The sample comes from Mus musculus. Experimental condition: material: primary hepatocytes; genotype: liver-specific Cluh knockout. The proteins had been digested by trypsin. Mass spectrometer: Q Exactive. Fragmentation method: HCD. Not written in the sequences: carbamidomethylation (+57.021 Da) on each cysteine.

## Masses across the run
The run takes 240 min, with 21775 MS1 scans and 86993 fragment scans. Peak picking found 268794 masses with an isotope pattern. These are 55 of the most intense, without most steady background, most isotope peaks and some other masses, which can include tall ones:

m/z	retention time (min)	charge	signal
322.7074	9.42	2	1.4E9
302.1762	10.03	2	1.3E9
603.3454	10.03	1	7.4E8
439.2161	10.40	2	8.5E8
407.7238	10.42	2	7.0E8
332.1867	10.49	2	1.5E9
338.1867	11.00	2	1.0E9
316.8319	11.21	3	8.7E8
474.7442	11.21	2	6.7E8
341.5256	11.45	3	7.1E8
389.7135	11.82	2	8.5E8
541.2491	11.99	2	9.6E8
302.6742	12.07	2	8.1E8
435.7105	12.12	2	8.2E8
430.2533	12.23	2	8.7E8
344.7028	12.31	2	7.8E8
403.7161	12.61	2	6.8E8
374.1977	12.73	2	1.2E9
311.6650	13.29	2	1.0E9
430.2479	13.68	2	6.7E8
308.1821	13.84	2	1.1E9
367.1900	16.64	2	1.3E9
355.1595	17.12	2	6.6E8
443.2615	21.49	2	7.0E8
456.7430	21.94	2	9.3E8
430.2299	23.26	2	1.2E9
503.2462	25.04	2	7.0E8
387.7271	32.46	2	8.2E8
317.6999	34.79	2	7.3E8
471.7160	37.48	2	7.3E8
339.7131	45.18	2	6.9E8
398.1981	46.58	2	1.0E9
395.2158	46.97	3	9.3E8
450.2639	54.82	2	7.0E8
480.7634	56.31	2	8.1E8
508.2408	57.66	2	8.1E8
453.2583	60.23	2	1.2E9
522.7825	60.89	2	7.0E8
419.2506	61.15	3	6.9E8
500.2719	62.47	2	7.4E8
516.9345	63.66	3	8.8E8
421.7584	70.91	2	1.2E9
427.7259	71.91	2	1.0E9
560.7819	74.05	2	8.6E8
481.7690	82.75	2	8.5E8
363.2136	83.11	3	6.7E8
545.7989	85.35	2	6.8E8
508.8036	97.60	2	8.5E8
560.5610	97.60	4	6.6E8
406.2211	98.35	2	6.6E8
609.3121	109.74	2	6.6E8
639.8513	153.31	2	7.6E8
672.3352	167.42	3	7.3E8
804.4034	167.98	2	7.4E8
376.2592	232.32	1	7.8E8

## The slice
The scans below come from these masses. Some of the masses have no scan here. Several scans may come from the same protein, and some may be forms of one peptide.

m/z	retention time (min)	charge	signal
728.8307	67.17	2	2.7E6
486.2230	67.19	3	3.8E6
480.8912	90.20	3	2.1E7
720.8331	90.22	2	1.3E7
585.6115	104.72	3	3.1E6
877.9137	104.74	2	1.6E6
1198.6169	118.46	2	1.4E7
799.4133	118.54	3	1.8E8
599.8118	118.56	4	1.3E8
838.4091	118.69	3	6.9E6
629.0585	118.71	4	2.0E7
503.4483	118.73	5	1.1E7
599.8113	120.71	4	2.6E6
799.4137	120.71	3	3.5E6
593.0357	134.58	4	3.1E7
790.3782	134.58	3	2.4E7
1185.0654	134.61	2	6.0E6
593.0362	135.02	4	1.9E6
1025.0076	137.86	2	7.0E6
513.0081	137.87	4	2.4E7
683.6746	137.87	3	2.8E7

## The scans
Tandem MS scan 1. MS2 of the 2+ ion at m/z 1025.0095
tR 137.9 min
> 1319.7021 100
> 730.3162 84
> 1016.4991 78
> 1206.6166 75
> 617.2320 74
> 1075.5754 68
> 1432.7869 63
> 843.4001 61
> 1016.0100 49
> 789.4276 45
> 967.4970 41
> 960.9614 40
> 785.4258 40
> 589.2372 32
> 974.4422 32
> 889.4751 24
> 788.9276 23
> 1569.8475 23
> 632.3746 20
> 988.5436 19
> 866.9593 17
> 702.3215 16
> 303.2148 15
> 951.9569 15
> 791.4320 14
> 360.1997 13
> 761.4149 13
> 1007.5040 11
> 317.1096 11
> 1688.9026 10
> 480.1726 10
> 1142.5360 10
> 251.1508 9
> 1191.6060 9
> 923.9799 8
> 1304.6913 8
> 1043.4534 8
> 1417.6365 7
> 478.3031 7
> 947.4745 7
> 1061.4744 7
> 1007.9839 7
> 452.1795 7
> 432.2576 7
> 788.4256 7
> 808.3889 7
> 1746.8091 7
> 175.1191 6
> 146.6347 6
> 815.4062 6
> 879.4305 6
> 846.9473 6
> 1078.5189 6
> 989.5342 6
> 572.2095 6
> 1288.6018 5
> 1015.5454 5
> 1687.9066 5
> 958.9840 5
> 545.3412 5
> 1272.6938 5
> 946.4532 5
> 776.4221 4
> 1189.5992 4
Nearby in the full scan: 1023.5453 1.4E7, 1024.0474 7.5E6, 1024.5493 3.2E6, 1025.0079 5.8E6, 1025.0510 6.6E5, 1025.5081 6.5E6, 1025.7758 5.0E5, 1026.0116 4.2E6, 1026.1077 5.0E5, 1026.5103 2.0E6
Annotation: 303.2148 y2 +RK, 432.2576 y3 +E, 545.3412 y4 +L, 632.3746 y5 +S, 761.4149 y6 +E, 889.4751 y7 +Q, 988.5436 y8 +V, 1075.5754 y9 +S, 1206.6166 y10 +M, 1319.7021 y11 +L, 1432.7869 y12 +L, 1569.8475 y13 +H, 785.4258 y13^2, 866.9593 y14^2 +Y, 923.9799 y15^2 +N, 967.4970 y16^2 +S, 317.1096 b3 +DSN, 480.1726 b4 +Y, 617.2320 b5 +H, 730.3162 b6 +L, 843.4001 b7 +L, 974.4422 b8 +M, 1061.4744 b9 +S, 1288.6018 b11 +VQ, 1417.6365 b12 +E, 1746.8091 b15 +SLE, 951.9569 b16^2 +R, 1189.5992 y10-NH3, 776.4221 y13-H2O^2, 958.9840 y16-NH3^2, 1142.5360 b10-H2O, 452.1795 a4, 589.2372 a5, 702.3215 a6, 815.4062 a7, 946.4532 a8, 1016.0100 parent-H2O^2, 1016.4991 parent-NH3^2, 251.1508 internal HL
Putative IDs:
1) DSNYHLLMSVQESLERK	0.99

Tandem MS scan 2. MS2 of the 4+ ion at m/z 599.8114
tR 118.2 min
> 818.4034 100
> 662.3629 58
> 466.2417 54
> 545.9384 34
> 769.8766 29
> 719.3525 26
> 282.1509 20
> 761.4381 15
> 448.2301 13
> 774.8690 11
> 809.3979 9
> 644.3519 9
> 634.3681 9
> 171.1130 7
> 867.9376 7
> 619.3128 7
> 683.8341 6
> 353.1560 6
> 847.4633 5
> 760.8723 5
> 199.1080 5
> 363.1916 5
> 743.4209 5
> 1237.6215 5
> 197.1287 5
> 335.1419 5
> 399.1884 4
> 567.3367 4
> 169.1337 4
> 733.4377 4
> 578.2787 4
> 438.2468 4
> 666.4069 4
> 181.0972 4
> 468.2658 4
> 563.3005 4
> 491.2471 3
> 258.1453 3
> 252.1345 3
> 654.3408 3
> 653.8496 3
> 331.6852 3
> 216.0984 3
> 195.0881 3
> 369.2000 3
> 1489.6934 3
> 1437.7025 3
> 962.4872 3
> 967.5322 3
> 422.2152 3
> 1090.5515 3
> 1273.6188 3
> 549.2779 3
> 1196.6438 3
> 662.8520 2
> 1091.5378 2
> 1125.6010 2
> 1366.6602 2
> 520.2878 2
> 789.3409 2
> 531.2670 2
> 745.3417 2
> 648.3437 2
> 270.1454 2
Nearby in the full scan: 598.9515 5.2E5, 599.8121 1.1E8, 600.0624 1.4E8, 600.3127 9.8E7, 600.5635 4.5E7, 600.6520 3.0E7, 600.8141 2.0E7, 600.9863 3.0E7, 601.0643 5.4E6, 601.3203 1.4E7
Annotation: 363.1916 y3 +SEK, 491.2471 y5 +GA, 578.2787 y6 +S, 847.4633 y8 +RI, 962.4872 y9 +D, 1090.5515 y10 +Q, 1237.6215 y11 +F, 619.3128 y11^2, 1366.6602 y12 +E, 683.8341 y12^2, 1437.7025 y13 +A, 719.3525 y13^2, 769.8766 y14^2 +T, 818.4034 y15^2 +P, 545.9384 y15^3, 867.9376 y16^2 +V, 195.0881 b2 +HG, 353.1560 b4 +GT, 466.2417 b5 +I, 563.3005 b6 +P, 282.1509 b6^2, 662.3629 b7 +V, 331.6852 b7^2, 761.4381 b8 +V, 653.8496 b13^2, 258.1453 y2-H2O, 760.8723 y14-H2O^2, 809.3979 y15-H2O^2, 448.2301 b5-H2O, 644.3519 b7-H2O, 743.4209 b8-H2O, 438.2468 a5, 634.3681 a7, 733.4377 a8, 169.1337 internal PV-CO, 171.1130 internal PT-CO, 181.0972 internal PT-H2O, 197.1287 internal PV, 199.1080 internal PT, 216.0984 internal GGT, 252.1345 internal PTA-H2O, 270.1454 internal PTA, 399.1884 internal PTAE
Putative IDs:
1) HGGTIPVVPTAEFQDRISGASEK	0.99

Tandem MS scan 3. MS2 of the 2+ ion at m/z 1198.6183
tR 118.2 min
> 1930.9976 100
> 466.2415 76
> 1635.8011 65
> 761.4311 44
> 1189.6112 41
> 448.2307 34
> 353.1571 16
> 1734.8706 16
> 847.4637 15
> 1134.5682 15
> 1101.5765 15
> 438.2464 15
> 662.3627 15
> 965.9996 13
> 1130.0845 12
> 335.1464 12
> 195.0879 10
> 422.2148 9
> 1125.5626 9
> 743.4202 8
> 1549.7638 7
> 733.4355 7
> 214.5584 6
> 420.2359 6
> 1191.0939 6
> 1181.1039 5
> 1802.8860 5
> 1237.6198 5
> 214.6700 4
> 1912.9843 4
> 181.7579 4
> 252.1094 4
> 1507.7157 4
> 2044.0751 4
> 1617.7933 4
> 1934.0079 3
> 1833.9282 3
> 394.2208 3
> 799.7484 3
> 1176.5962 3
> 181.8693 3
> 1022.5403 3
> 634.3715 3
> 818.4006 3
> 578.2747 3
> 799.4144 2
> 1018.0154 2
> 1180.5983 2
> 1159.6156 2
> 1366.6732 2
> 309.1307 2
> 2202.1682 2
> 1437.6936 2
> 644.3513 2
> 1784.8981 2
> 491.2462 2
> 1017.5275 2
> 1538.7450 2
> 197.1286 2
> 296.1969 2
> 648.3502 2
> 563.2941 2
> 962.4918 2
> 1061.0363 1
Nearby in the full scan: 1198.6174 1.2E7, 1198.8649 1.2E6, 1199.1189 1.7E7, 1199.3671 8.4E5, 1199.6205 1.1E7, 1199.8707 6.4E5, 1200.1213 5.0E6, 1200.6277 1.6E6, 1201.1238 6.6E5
The same neutral mass as scan 2, at another charge and at about the same time. The peaks in common include scan 2's y5, y6, y8, y9, y11, y12, y13 and y15^2.
Annotation: 491.2462 y5, 578.2747 y6 +S, 847.4637 y8 +RI, 962.4918 y9 +D, 1237.6198 y11 +FQ, 1366.6732 y12 +E, 1437.6936 y13 +A, 1538.7450 y14 +T, 1635.8011 y15 +P, 818.4006 y15^2, 1734.8706 y16 +V, 1833.9282 y17 +V, 1930.9976 y18 +P, 965.9996 y18^2, 2044.0751 y19 +I, 1022.5403 y19^2, 1101.5765 y21^2 +GT, 1130.0845 y22^2 +G, 195.0879 b2 +HG, 252.1094 b3 +G, 353.1571 b4 +T, 466.2415 b5 +I, 563.2941 b6 +P, 662.3627 b7 +V, 761.4311 b8 +V, 1159.6156 b12, 1549.7638 b15 +FQD, 1017.5275 b20^2, 1061.0363 b21^2 +S, 1125.5626 b22^2 +E, 1617.7933 y15-H2O, 1912.9843 y18-H2O, 335.1464 b4-H2O, 448.2307 b5-H2O, 644.3513 b7-H2O, 743.4202 b8-H2O, 438.2464 a5, 634.3715 a7, 733.4355 a8, 1189.6112 parent-H2O^2, 197.1286 internal PV, 296.1969 internal PVV
Putative IDs:
1) HGGTIPVVPTAEFQDRISGASEK	0.99

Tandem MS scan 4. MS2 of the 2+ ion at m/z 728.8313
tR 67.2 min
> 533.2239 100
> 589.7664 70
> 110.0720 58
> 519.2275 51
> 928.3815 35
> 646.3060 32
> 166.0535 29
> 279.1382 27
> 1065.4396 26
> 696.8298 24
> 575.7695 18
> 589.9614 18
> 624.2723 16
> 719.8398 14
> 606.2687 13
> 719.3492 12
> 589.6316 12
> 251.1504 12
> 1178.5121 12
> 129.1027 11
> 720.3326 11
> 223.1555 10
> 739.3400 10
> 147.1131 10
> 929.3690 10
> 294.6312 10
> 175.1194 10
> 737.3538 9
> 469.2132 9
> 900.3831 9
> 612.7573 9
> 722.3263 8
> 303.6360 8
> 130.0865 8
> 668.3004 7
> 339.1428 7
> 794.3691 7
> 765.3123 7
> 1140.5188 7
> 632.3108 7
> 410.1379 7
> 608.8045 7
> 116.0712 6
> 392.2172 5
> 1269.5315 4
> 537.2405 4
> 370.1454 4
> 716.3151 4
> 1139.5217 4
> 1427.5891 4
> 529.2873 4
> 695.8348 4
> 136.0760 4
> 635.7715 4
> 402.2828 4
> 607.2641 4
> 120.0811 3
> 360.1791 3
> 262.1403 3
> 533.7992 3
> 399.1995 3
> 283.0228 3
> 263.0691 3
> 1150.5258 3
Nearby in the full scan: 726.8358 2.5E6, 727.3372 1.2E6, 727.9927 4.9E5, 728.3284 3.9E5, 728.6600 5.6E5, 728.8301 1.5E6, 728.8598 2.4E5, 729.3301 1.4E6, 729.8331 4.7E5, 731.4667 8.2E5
Annotation: 166.0535 y1 +M[Oxidation], 279.1382 y2 +L, 392.2172 y3 +L, 529.2873 y4 +H, 765.3123 b6, 928.3815 b7 +Y, 1065.4396 b8 +H, 533.2239 b8^2, 589.7664 b9^2 +L, 646.3060 b10^2 +L, 900.3831 a7, 696.8298 parent-CH4SO^2, 223.1555 internal HL-CO, 251.1504 internal HL, 110.0720 imm H, 136.0760 imm Y
Putative IDs:
1) YERDSNYHLLM[Oxidation]	0.99

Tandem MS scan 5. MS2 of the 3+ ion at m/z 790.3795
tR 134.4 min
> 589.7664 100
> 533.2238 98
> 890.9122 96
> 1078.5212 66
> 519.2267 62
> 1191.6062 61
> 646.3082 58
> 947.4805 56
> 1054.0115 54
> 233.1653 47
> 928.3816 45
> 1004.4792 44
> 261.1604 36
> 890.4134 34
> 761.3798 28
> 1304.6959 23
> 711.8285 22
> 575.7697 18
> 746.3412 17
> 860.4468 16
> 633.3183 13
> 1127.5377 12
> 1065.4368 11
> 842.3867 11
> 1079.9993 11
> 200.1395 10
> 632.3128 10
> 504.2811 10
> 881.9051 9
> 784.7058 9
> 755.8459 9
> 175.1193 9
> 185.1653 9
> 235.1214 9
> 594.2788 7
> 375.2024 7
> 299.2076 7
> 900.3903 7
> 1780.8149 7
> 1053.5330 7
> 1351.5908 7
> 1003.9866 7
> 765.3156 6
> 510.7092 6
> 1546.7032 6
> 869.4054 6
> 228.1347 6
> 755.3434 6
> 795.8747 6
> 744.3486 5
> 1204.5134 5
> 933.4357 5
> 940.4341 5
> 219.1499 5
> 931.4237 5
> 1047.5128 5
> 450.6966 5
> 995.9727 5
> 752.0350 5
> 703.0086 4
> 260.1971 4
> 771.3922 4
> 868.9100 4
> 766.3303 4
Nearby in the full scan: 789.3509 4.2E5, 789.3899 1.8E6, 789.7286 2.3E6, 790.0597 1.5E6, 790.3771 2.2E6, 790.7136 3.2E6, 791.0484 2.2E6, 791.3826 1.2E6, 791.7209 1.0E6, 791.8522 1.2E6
Relative to scan 4, this peptide measures about 912.47 Da heavier. Shared peaks include that scan's b6, b7, b8, b8^2, b9^2 and b10^2. Moved by the same mass: scan 4's y1 to 1078.5212 (y9 here), y2 to 1191.6062 (y10 here), y3 to 1304.6959 (y11 here).
Annotation: 175.1193 y1 +R, 504.2811 y4 +SLE, 633.3183 y5 +E, 761.3798 y6 +Q, 860.4468 y7 +V, 947.4805 y8 +S, 1078.5212 y9 +M, 1191.6062 y10 +L, 1304.6959 y11 +L, 765.3156 b6, 928.3816 b7 +Y, 1065.4368 b8 +H, 533.2238 b8^2, 589.7664 b9^2 +L, 646.3082 b10^2 +L, 711.8285 b11^2 +M, 755.3434 b12^2 +S, 868.9100 b14^2 +VQ, 933.4357 b15^2 +E, 744.3486 y6-NH3, 746.3412 b12-H2O^2, 795.8747 b13-H2O^2, 900.3903 a7, 784.7058 parent-NH3^3, 200.1395 internal VQ-CO, 228.1347 internal VQ, 755.8459 b12^2 13C, 869.4054 b14^2 13C
Putative IDs:
1) YERDSNYHLLMSVQESLER	0.99

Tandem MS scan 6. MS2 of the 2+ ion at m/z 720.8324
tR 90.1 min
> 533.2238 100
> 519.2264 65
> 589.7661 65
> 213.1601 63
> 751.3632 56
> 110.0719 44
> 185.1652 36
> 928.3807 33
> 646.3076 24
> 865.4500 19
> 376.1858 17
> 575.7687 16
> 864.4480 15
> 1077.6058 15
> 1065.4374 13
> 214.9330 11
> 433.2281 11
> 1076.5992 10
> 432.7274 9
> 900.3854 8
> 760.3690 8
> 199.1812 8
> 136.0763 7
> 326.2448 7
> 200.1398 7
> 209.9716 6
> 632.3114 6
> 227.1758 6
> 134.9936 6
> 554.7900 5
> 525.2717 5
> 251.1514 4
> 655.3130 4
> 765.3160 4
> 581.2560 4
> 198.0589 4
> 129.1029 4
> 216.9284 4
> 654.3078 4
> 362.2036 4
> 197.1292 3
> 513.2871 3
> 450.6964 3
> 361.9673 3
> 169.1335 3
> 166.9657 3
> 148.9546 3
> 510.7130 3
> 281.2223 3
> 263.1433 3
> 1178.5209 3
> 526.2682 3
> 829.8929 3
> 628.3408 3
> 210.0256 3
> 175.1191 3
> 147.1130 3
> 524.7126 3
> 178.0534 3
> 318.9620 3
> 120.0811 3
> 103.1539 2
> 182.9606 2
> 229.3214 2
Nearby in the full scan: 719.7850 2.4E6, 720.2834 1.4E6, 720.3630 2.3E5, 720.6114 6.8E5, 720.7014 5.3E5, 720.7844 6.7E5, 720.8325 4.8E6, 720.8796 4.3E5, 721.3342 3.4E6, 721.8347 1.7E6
Relative to scan 4, this peptide measures about 16.00 Da lighter. Recurring here: that scan's b6, b7, b8, b8^2, b9^2 and b10^2. Moved by the same mass: scan 4's y2 to 263.1433, y4 to 513.2871.
Annotation: 263.1433 y2 +LM, 513.2871 y4 +HL, 765.3160 b6, 928.3807 b7 +Y, 1065.4374 b8 +H, 533.2238 b8^2, 1178.5209 b9 +L, 589.7661 b9^2, 646.3076 b10^2 +L, 524.7126 b8-NH3^2, 581.2560 b9-NH3^2, 900.3854 a7, 110.0719 imm H, 136.0763 imm Y
Putative IDs:
1) YERDSNYHLLM	0.95

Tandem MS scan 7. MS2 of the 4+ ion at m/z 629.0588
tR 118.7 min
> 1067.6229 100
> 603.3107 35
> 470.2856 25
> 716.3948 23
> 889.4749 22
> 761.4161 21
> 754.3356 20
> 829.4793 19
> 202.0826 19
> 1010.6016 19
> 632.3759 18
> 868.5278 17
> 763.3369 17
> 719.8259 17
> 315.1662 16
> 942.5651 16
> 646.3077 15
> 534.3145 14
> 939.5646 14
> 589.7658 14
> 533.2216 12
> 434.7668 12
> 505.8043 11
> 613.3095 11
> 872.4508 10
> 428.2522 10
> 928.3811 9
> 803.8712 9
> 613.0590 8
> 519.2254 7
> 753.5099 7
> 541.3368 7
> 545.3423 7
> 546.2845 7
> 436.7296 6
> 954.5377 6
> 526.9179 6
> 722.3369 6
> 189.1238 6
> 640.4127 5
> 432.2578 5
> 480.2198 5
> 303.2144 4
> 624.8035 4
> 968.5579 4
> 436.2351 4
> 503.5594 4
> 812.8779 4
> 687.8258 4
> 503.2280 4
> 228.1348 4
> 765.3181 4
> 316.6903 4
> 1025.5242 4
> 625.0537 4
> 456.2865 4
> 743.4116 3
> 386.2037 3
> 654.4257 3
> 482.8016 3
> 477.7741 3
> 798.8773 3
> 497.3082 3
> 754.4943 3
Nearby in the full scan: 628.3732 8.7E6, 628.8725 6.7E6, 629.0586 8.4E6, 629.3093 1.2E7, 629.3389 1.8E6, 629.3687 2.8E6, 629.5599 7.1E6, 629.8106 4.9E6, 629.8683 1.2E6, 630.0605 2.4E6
Against scan 4, the neutral mass is about 1056.56 Da heavier. The peaks in common include that scan's b6, b7, b8^2, b9^2 and b10^2.
Annotation: 303.2144 y2 +RK, 432.2578 y3 +E, 545.3423 y4 +L, 632.3759 y5 +S, 316.6903 y5^2, 761.4161 y6 +E, 889.4749 y7 +Q, 765.3181 b6, 928.3811 b7 +Y, 533.2216 b8^2 +H, 589.7658 b9^2 +L, 646.3077 b10^2 +L, 719.8259 b11^2 +M[Oxidation], 480.2198 b11^3, 763.3369 b12^2 +S, 812.8779 b13^2 +V, 743.4116 y6-H2O, 872.4508 y7-NH3, 436.2351 y7-H2O^2, 436.7296 y7-NH3^2, 754.3356 b12-H2O^2, 803.8712 b13-H2O^2, 613.0590 parent-CH4SO^4, 624.8035 parent-NH3^4, 315.1662 internal SVQ, 613.3095 parent-CH4SO^4 13C, 625.0537 parent-NH3^4 13C
Putative IDs:
1) YERDSNYHLLM[Oxidation]SVQESLERK	0.99

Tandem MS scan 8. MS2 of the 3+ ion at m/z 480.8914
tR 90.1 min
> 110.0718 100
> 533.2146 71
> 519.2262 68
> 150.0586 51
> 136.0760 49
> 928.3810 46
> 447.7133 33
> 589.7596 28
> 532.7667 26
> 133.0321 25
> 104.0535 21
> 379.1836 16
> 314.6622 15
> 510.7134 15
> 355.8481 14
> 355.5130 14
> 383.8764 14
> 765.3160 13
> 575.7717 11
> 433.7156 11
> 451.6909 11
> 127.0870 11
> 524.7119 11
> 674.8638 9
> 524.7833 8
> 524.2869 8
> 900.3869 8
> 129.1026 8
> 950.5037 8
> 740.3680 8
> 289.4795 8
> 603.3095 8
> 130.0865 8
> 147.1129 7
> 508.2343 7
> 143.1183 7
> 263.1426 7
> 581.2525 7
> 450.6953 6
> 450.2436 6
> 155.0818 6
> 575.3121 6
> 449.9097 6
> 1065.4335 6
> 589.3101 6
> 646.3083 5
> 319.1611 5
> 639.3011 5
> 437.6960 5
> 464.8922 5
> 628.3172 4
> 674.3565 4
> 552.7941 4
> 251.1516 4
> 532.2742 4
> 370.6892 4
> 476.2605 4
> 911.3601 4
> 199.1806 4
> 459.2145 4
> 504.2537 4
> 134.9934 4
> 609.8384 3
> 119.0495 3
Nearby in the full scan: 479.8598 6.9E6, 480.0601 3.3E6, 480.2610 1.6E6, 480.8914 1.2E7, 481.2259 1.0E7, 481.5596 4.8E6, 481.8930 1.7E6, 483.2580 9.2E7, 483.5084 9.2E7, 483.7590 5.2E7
The same neutral mass as scan 6, in a different charge state and at about the same time. The peaks in common include that scan's b6, b7, b8, b9^2, b10^2 and y2.
Annotation: 150.0586 y1 +M, 263.1426 y2 +L, 639.3011 y10^2, 765.3160 b6, 928.3810 b7 +Y, 1065.4335 b8 +H, 589.7596 b9^2 +L, 646.3083 b10^2 +L, 911.3601 b7-NH3, 524.7119 b8-NH3^2, 581.2525 b9-NH3^2, 900.3869 a7, 251.1516 internal HL, 104.0535 imm M, 110.0718 imm H, 136.0760 imm Y
Putative IDs:
1) YERDSNYHLLM	0.99

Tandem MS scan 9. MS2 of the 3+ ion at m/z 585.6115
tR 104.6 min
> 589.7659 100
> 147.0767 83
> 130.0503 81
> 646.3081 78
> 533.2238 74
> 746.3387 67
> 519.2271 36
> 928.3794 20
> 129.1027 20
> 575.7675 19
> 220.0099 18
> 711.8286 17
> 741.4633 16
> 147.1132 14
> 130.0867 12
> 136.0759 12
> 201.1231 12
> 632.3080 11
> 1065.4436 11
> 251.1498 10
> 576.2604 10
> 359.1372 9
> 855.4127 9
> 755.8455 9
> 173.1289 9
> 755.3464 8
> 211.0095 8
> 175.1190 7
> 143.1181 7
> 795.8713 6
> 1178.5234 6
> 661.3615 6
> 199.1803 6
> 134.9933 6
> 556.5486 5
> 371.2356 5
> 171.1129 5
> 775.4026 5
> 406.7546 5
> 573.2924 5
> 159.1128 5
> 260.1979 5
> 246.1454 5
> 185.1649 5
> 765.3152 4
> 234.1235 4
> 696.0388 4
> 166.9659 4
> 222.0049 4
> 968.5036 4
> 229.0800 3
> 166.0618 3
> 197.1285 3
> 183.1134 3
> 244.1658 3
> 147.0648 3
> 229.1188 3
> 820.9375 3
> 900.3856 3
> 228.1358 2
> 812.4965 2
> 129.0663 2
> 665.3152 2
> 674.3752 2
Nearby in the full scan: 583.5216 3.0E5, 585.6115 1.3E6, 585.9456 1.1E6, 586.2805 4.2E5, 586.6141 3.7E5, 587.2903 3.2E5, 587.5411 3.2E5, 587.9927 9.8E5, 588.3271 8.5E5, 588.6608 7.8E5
Compared with scan 8, this peptide measures about 314.16 Da heavier. Shared peaks include that scan's b6, b7, b8, b9^2 and b10^2.
Annotation: 147.0767 y1 +Q, 246.1454 y2 +V, 765.3152 b6, 928.3794 b7 +Y, 1065.4436 b8 +H, 533.2238 b8^2, 1178.5234 b9 +L, 589.7659 b9^2, 646.3081 b10^2 +L, 711.8286 b11^2 +M, 755.3464 b12^2 +S, 129.0663 y1-H2O, 130.0503 y1-NH3, 228.1358 y2-H2O, 229.1188 y2-NH3, 746.3387 b12-H2O^2, 795.8713 b13-H2O^2, 900.3856 a7, 251.1498 internal HL, 136.0759 imm Y, 755.8455 b12^2 13C
Putative IDs:
1) YERDSNYHLLMSVQ	0.99

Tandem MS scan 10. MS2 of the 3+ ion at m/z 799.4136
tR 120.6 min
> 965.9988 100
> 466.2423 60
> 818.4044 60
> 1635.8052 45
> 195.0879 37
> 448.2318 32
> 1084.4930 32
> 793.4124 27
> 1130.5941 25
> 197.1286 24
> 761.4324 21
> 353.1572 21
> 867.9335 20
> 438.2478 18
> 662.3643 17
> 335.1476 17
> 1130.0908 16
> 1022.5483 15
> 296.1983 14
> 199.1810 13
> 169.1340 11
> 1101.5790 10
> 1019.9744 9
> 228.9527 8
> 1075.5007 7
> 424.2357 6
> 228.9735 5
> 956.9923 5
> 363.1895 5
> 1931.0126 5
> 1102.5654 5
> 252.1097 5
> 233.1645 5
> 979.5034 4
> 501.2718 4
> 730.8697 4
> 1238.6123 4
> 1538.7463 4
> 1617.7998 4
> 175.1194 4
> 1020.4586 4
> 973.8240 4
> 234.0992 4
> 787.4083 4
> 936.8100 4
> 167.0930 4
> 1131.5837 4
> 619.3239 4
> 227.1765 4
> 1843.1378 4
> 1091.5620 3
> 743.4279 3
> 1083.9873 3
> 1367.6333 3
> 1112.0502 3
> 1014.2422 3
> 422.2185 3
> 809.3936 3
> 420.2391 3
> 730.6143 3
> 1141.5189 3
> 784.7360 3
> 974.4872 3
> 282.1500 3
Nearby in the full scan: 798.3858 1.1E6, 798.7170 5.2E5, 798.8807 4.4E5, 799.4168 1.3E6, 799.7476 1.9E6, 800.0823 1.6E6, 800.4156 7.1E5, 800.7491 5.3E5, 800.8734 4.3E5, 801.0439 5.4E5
Same neutral mass as scan 2, in a different charge state, but 2 min later. Recurring here: that scan's b4, b5, b6^2, b7, b8, y3, y15^2 and y16^2.
Annotation: 363.1895 y3 +SEK, 424.2357 y8^2, 1538.7463 y14, 1635.8052 y15 +P, 818.4044 y15^2, 867.9335 y16^2 +V, 965.9988 y18^2 +PV, 1022.5483 y19^2 +I, 1101.5790 y21^2 +GT, 1130.0908 y22^2 +G, 195.0879 b2 +HG, 252.1097 b3 +G, 353.1572 b4 +T, 466.2423 b5 +I, 282.1500 b6^2 +P, 662.3643 b7 +V, 761.4324 b8 +V, 1617.7998 y15-H2O, 809.3936 y15-H2O^2, 956.9923 y18-H2O^2, 234.0992 b3-H2O, 335.1476 b4-H2O, 448.2318 b5-H2O, 743.4279 b8-H2O, 167.0930 a2, 438.2478 a5, 793.4124 parent-H2O^3, 169.1340 internal PV-CO, 197.1286 internal PV, 296.1983 internal PVV, 1130.5941 y22^2 13C
Putative IDs:
1) HGGTIPVVPTAEFQDRISGASEK	0.99

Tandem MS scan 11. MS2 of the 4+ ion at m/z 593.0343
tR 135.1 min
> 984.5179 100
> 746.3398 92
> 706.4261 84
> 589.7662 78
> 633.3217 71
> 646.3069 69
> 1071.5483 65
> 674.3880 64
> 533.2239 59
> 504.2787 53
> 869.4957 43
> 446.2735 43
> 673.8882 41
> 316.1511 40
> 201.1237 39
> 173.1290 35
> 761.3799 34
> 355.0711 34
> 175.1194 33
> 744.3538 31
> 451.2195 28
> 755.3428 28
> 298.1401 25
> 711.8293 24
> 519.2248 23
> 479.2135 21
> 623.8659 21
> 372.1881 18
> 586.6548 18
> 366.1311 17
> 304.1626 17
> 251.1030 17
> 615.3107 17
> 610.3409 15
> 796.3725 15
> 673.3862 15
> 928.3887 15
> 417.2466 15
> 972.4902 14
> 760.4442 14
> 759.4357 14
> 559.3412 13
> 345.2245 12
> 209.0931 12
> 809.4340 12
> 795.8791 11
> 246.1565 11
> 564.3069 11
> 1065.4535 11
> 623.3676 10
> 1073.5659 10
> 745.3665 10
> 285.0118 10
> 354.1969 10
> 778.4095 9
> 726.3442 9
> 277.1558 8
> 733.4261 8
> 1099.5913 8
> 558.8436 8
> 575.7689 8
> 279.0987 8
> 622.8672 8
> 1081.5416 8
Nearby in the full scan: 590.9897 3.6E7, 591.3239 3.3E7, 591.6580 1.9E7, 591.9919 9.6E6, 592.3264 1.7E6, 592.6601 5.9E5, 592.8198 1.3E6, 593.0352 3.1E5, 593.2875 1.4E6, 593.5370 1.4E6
The same neutral mass as scan 5, at another charge. Recurring here: that scan's b9^2, b10^2, b11^2, b12^2, y1, y4, y5 and y6.
Annotation: 175.1194 y1 +R, 304.1626 y2 +E, 417.2466 y3 +L, 504.2787 y4 +S, 633.3217 y5 +E, 761.3799 y6 +Q, 928.3887 b7, 533.2239 b8^2 +H, 589.7662 b9^2 +L, 646.3069 b10^2 +L, 711.8293 b11^2 +M, 755.3428 b12^2 +S, 615.3107 y5-H2O, 744.3538 y6-NH3, 372.1881 y6-H2O^2, 746.3398 b12-H2O^2, 795.8791 b13-H2O^2, 796.3725 b13-NH3^2
Putative IDs:
1) YERDSNYHLLMSVQESLER	0.99
Likely also present: LSDYLFTVAR, 2+, precursor 592.82. Ions: 201.1237 b2, 246.1565 y2, 316.1511 b3, 345.2245 y3, 446.2735 y4, 479.2135 b4, 706.4261 y6, 869.4957 y7, 984.5179 y8, 1071.5483 y9

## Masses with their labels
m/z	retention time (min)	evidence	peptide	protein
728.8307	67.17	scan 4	YERDSNYHLLM[Oxidation]	Glud1
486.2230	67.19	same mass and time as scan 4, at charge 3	YERDSNYHLLM[Oxidation]	Glud1
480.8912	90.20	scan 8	YERDSNYHLLM	Glud1
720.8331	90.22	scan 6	YERDSNYHLLM	Glud1
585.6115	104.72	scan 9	YERDSNYHLLMSVQ	Glud1
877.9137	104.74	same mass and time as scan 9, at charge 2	YERDSNYHLLMSVQ	Glud1
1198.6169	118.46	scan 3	HGGTIPVVPTAEFQDRISGASEK	Glud1
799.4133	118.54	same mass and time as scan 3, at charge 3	HGGTIPVVPTAEFQDRISGASEK	Glud1
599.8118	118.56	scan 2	HGGTIPVVPTAEFQDRISGASEK	Glud1
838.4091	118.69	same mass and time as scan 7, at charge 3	YERDSNYHLLM[Oxidation]SVQESLERK	Glud1
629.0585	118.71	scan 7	YERDSNYHLLM[Oxidation]SVQESLERK	Glud1
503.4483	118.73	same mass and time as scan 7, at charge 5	YERDSNYHLLM[Oxidation]SVQESLERK	Glud1
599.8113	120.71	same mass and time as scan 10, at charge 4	HGGTIPVVPTAEFQDRISGASEK	Glud1
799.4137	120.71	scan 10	HGGTIPVVPTAEFQDRISGASEK	Glud1
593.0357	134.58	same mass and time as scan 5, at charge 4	YERDSNYHLLMSVQESLER	Glud1
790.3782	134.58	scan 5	YERDSNYHLLMSVQESLER	Glud1
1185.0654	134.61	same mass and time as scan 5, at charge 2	YERDSNYHLLMSVQESLER	Glud1
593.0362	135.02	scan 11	YERDSNYHLLMSVQESLER	Glud1
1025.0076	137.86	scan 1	DSNYHLLMSVQESLERK	Glud1
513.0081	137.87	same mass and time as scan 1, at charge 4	DSNYHLLMSVQESLERK	Glud1
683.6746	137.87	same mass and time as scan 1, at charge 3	DSNYHLLMSVQESLERK	Glud1

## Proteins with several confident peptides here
- Scans 1, 2, 3, 4, 5, 6, 7, 8, 9, 10 and 11: 6 peptides of Glutamate dehydrogenase 1, mitochondrial (Glud1, P26443). These scans cover residues 458-477 and 481-503 of its 558 residues.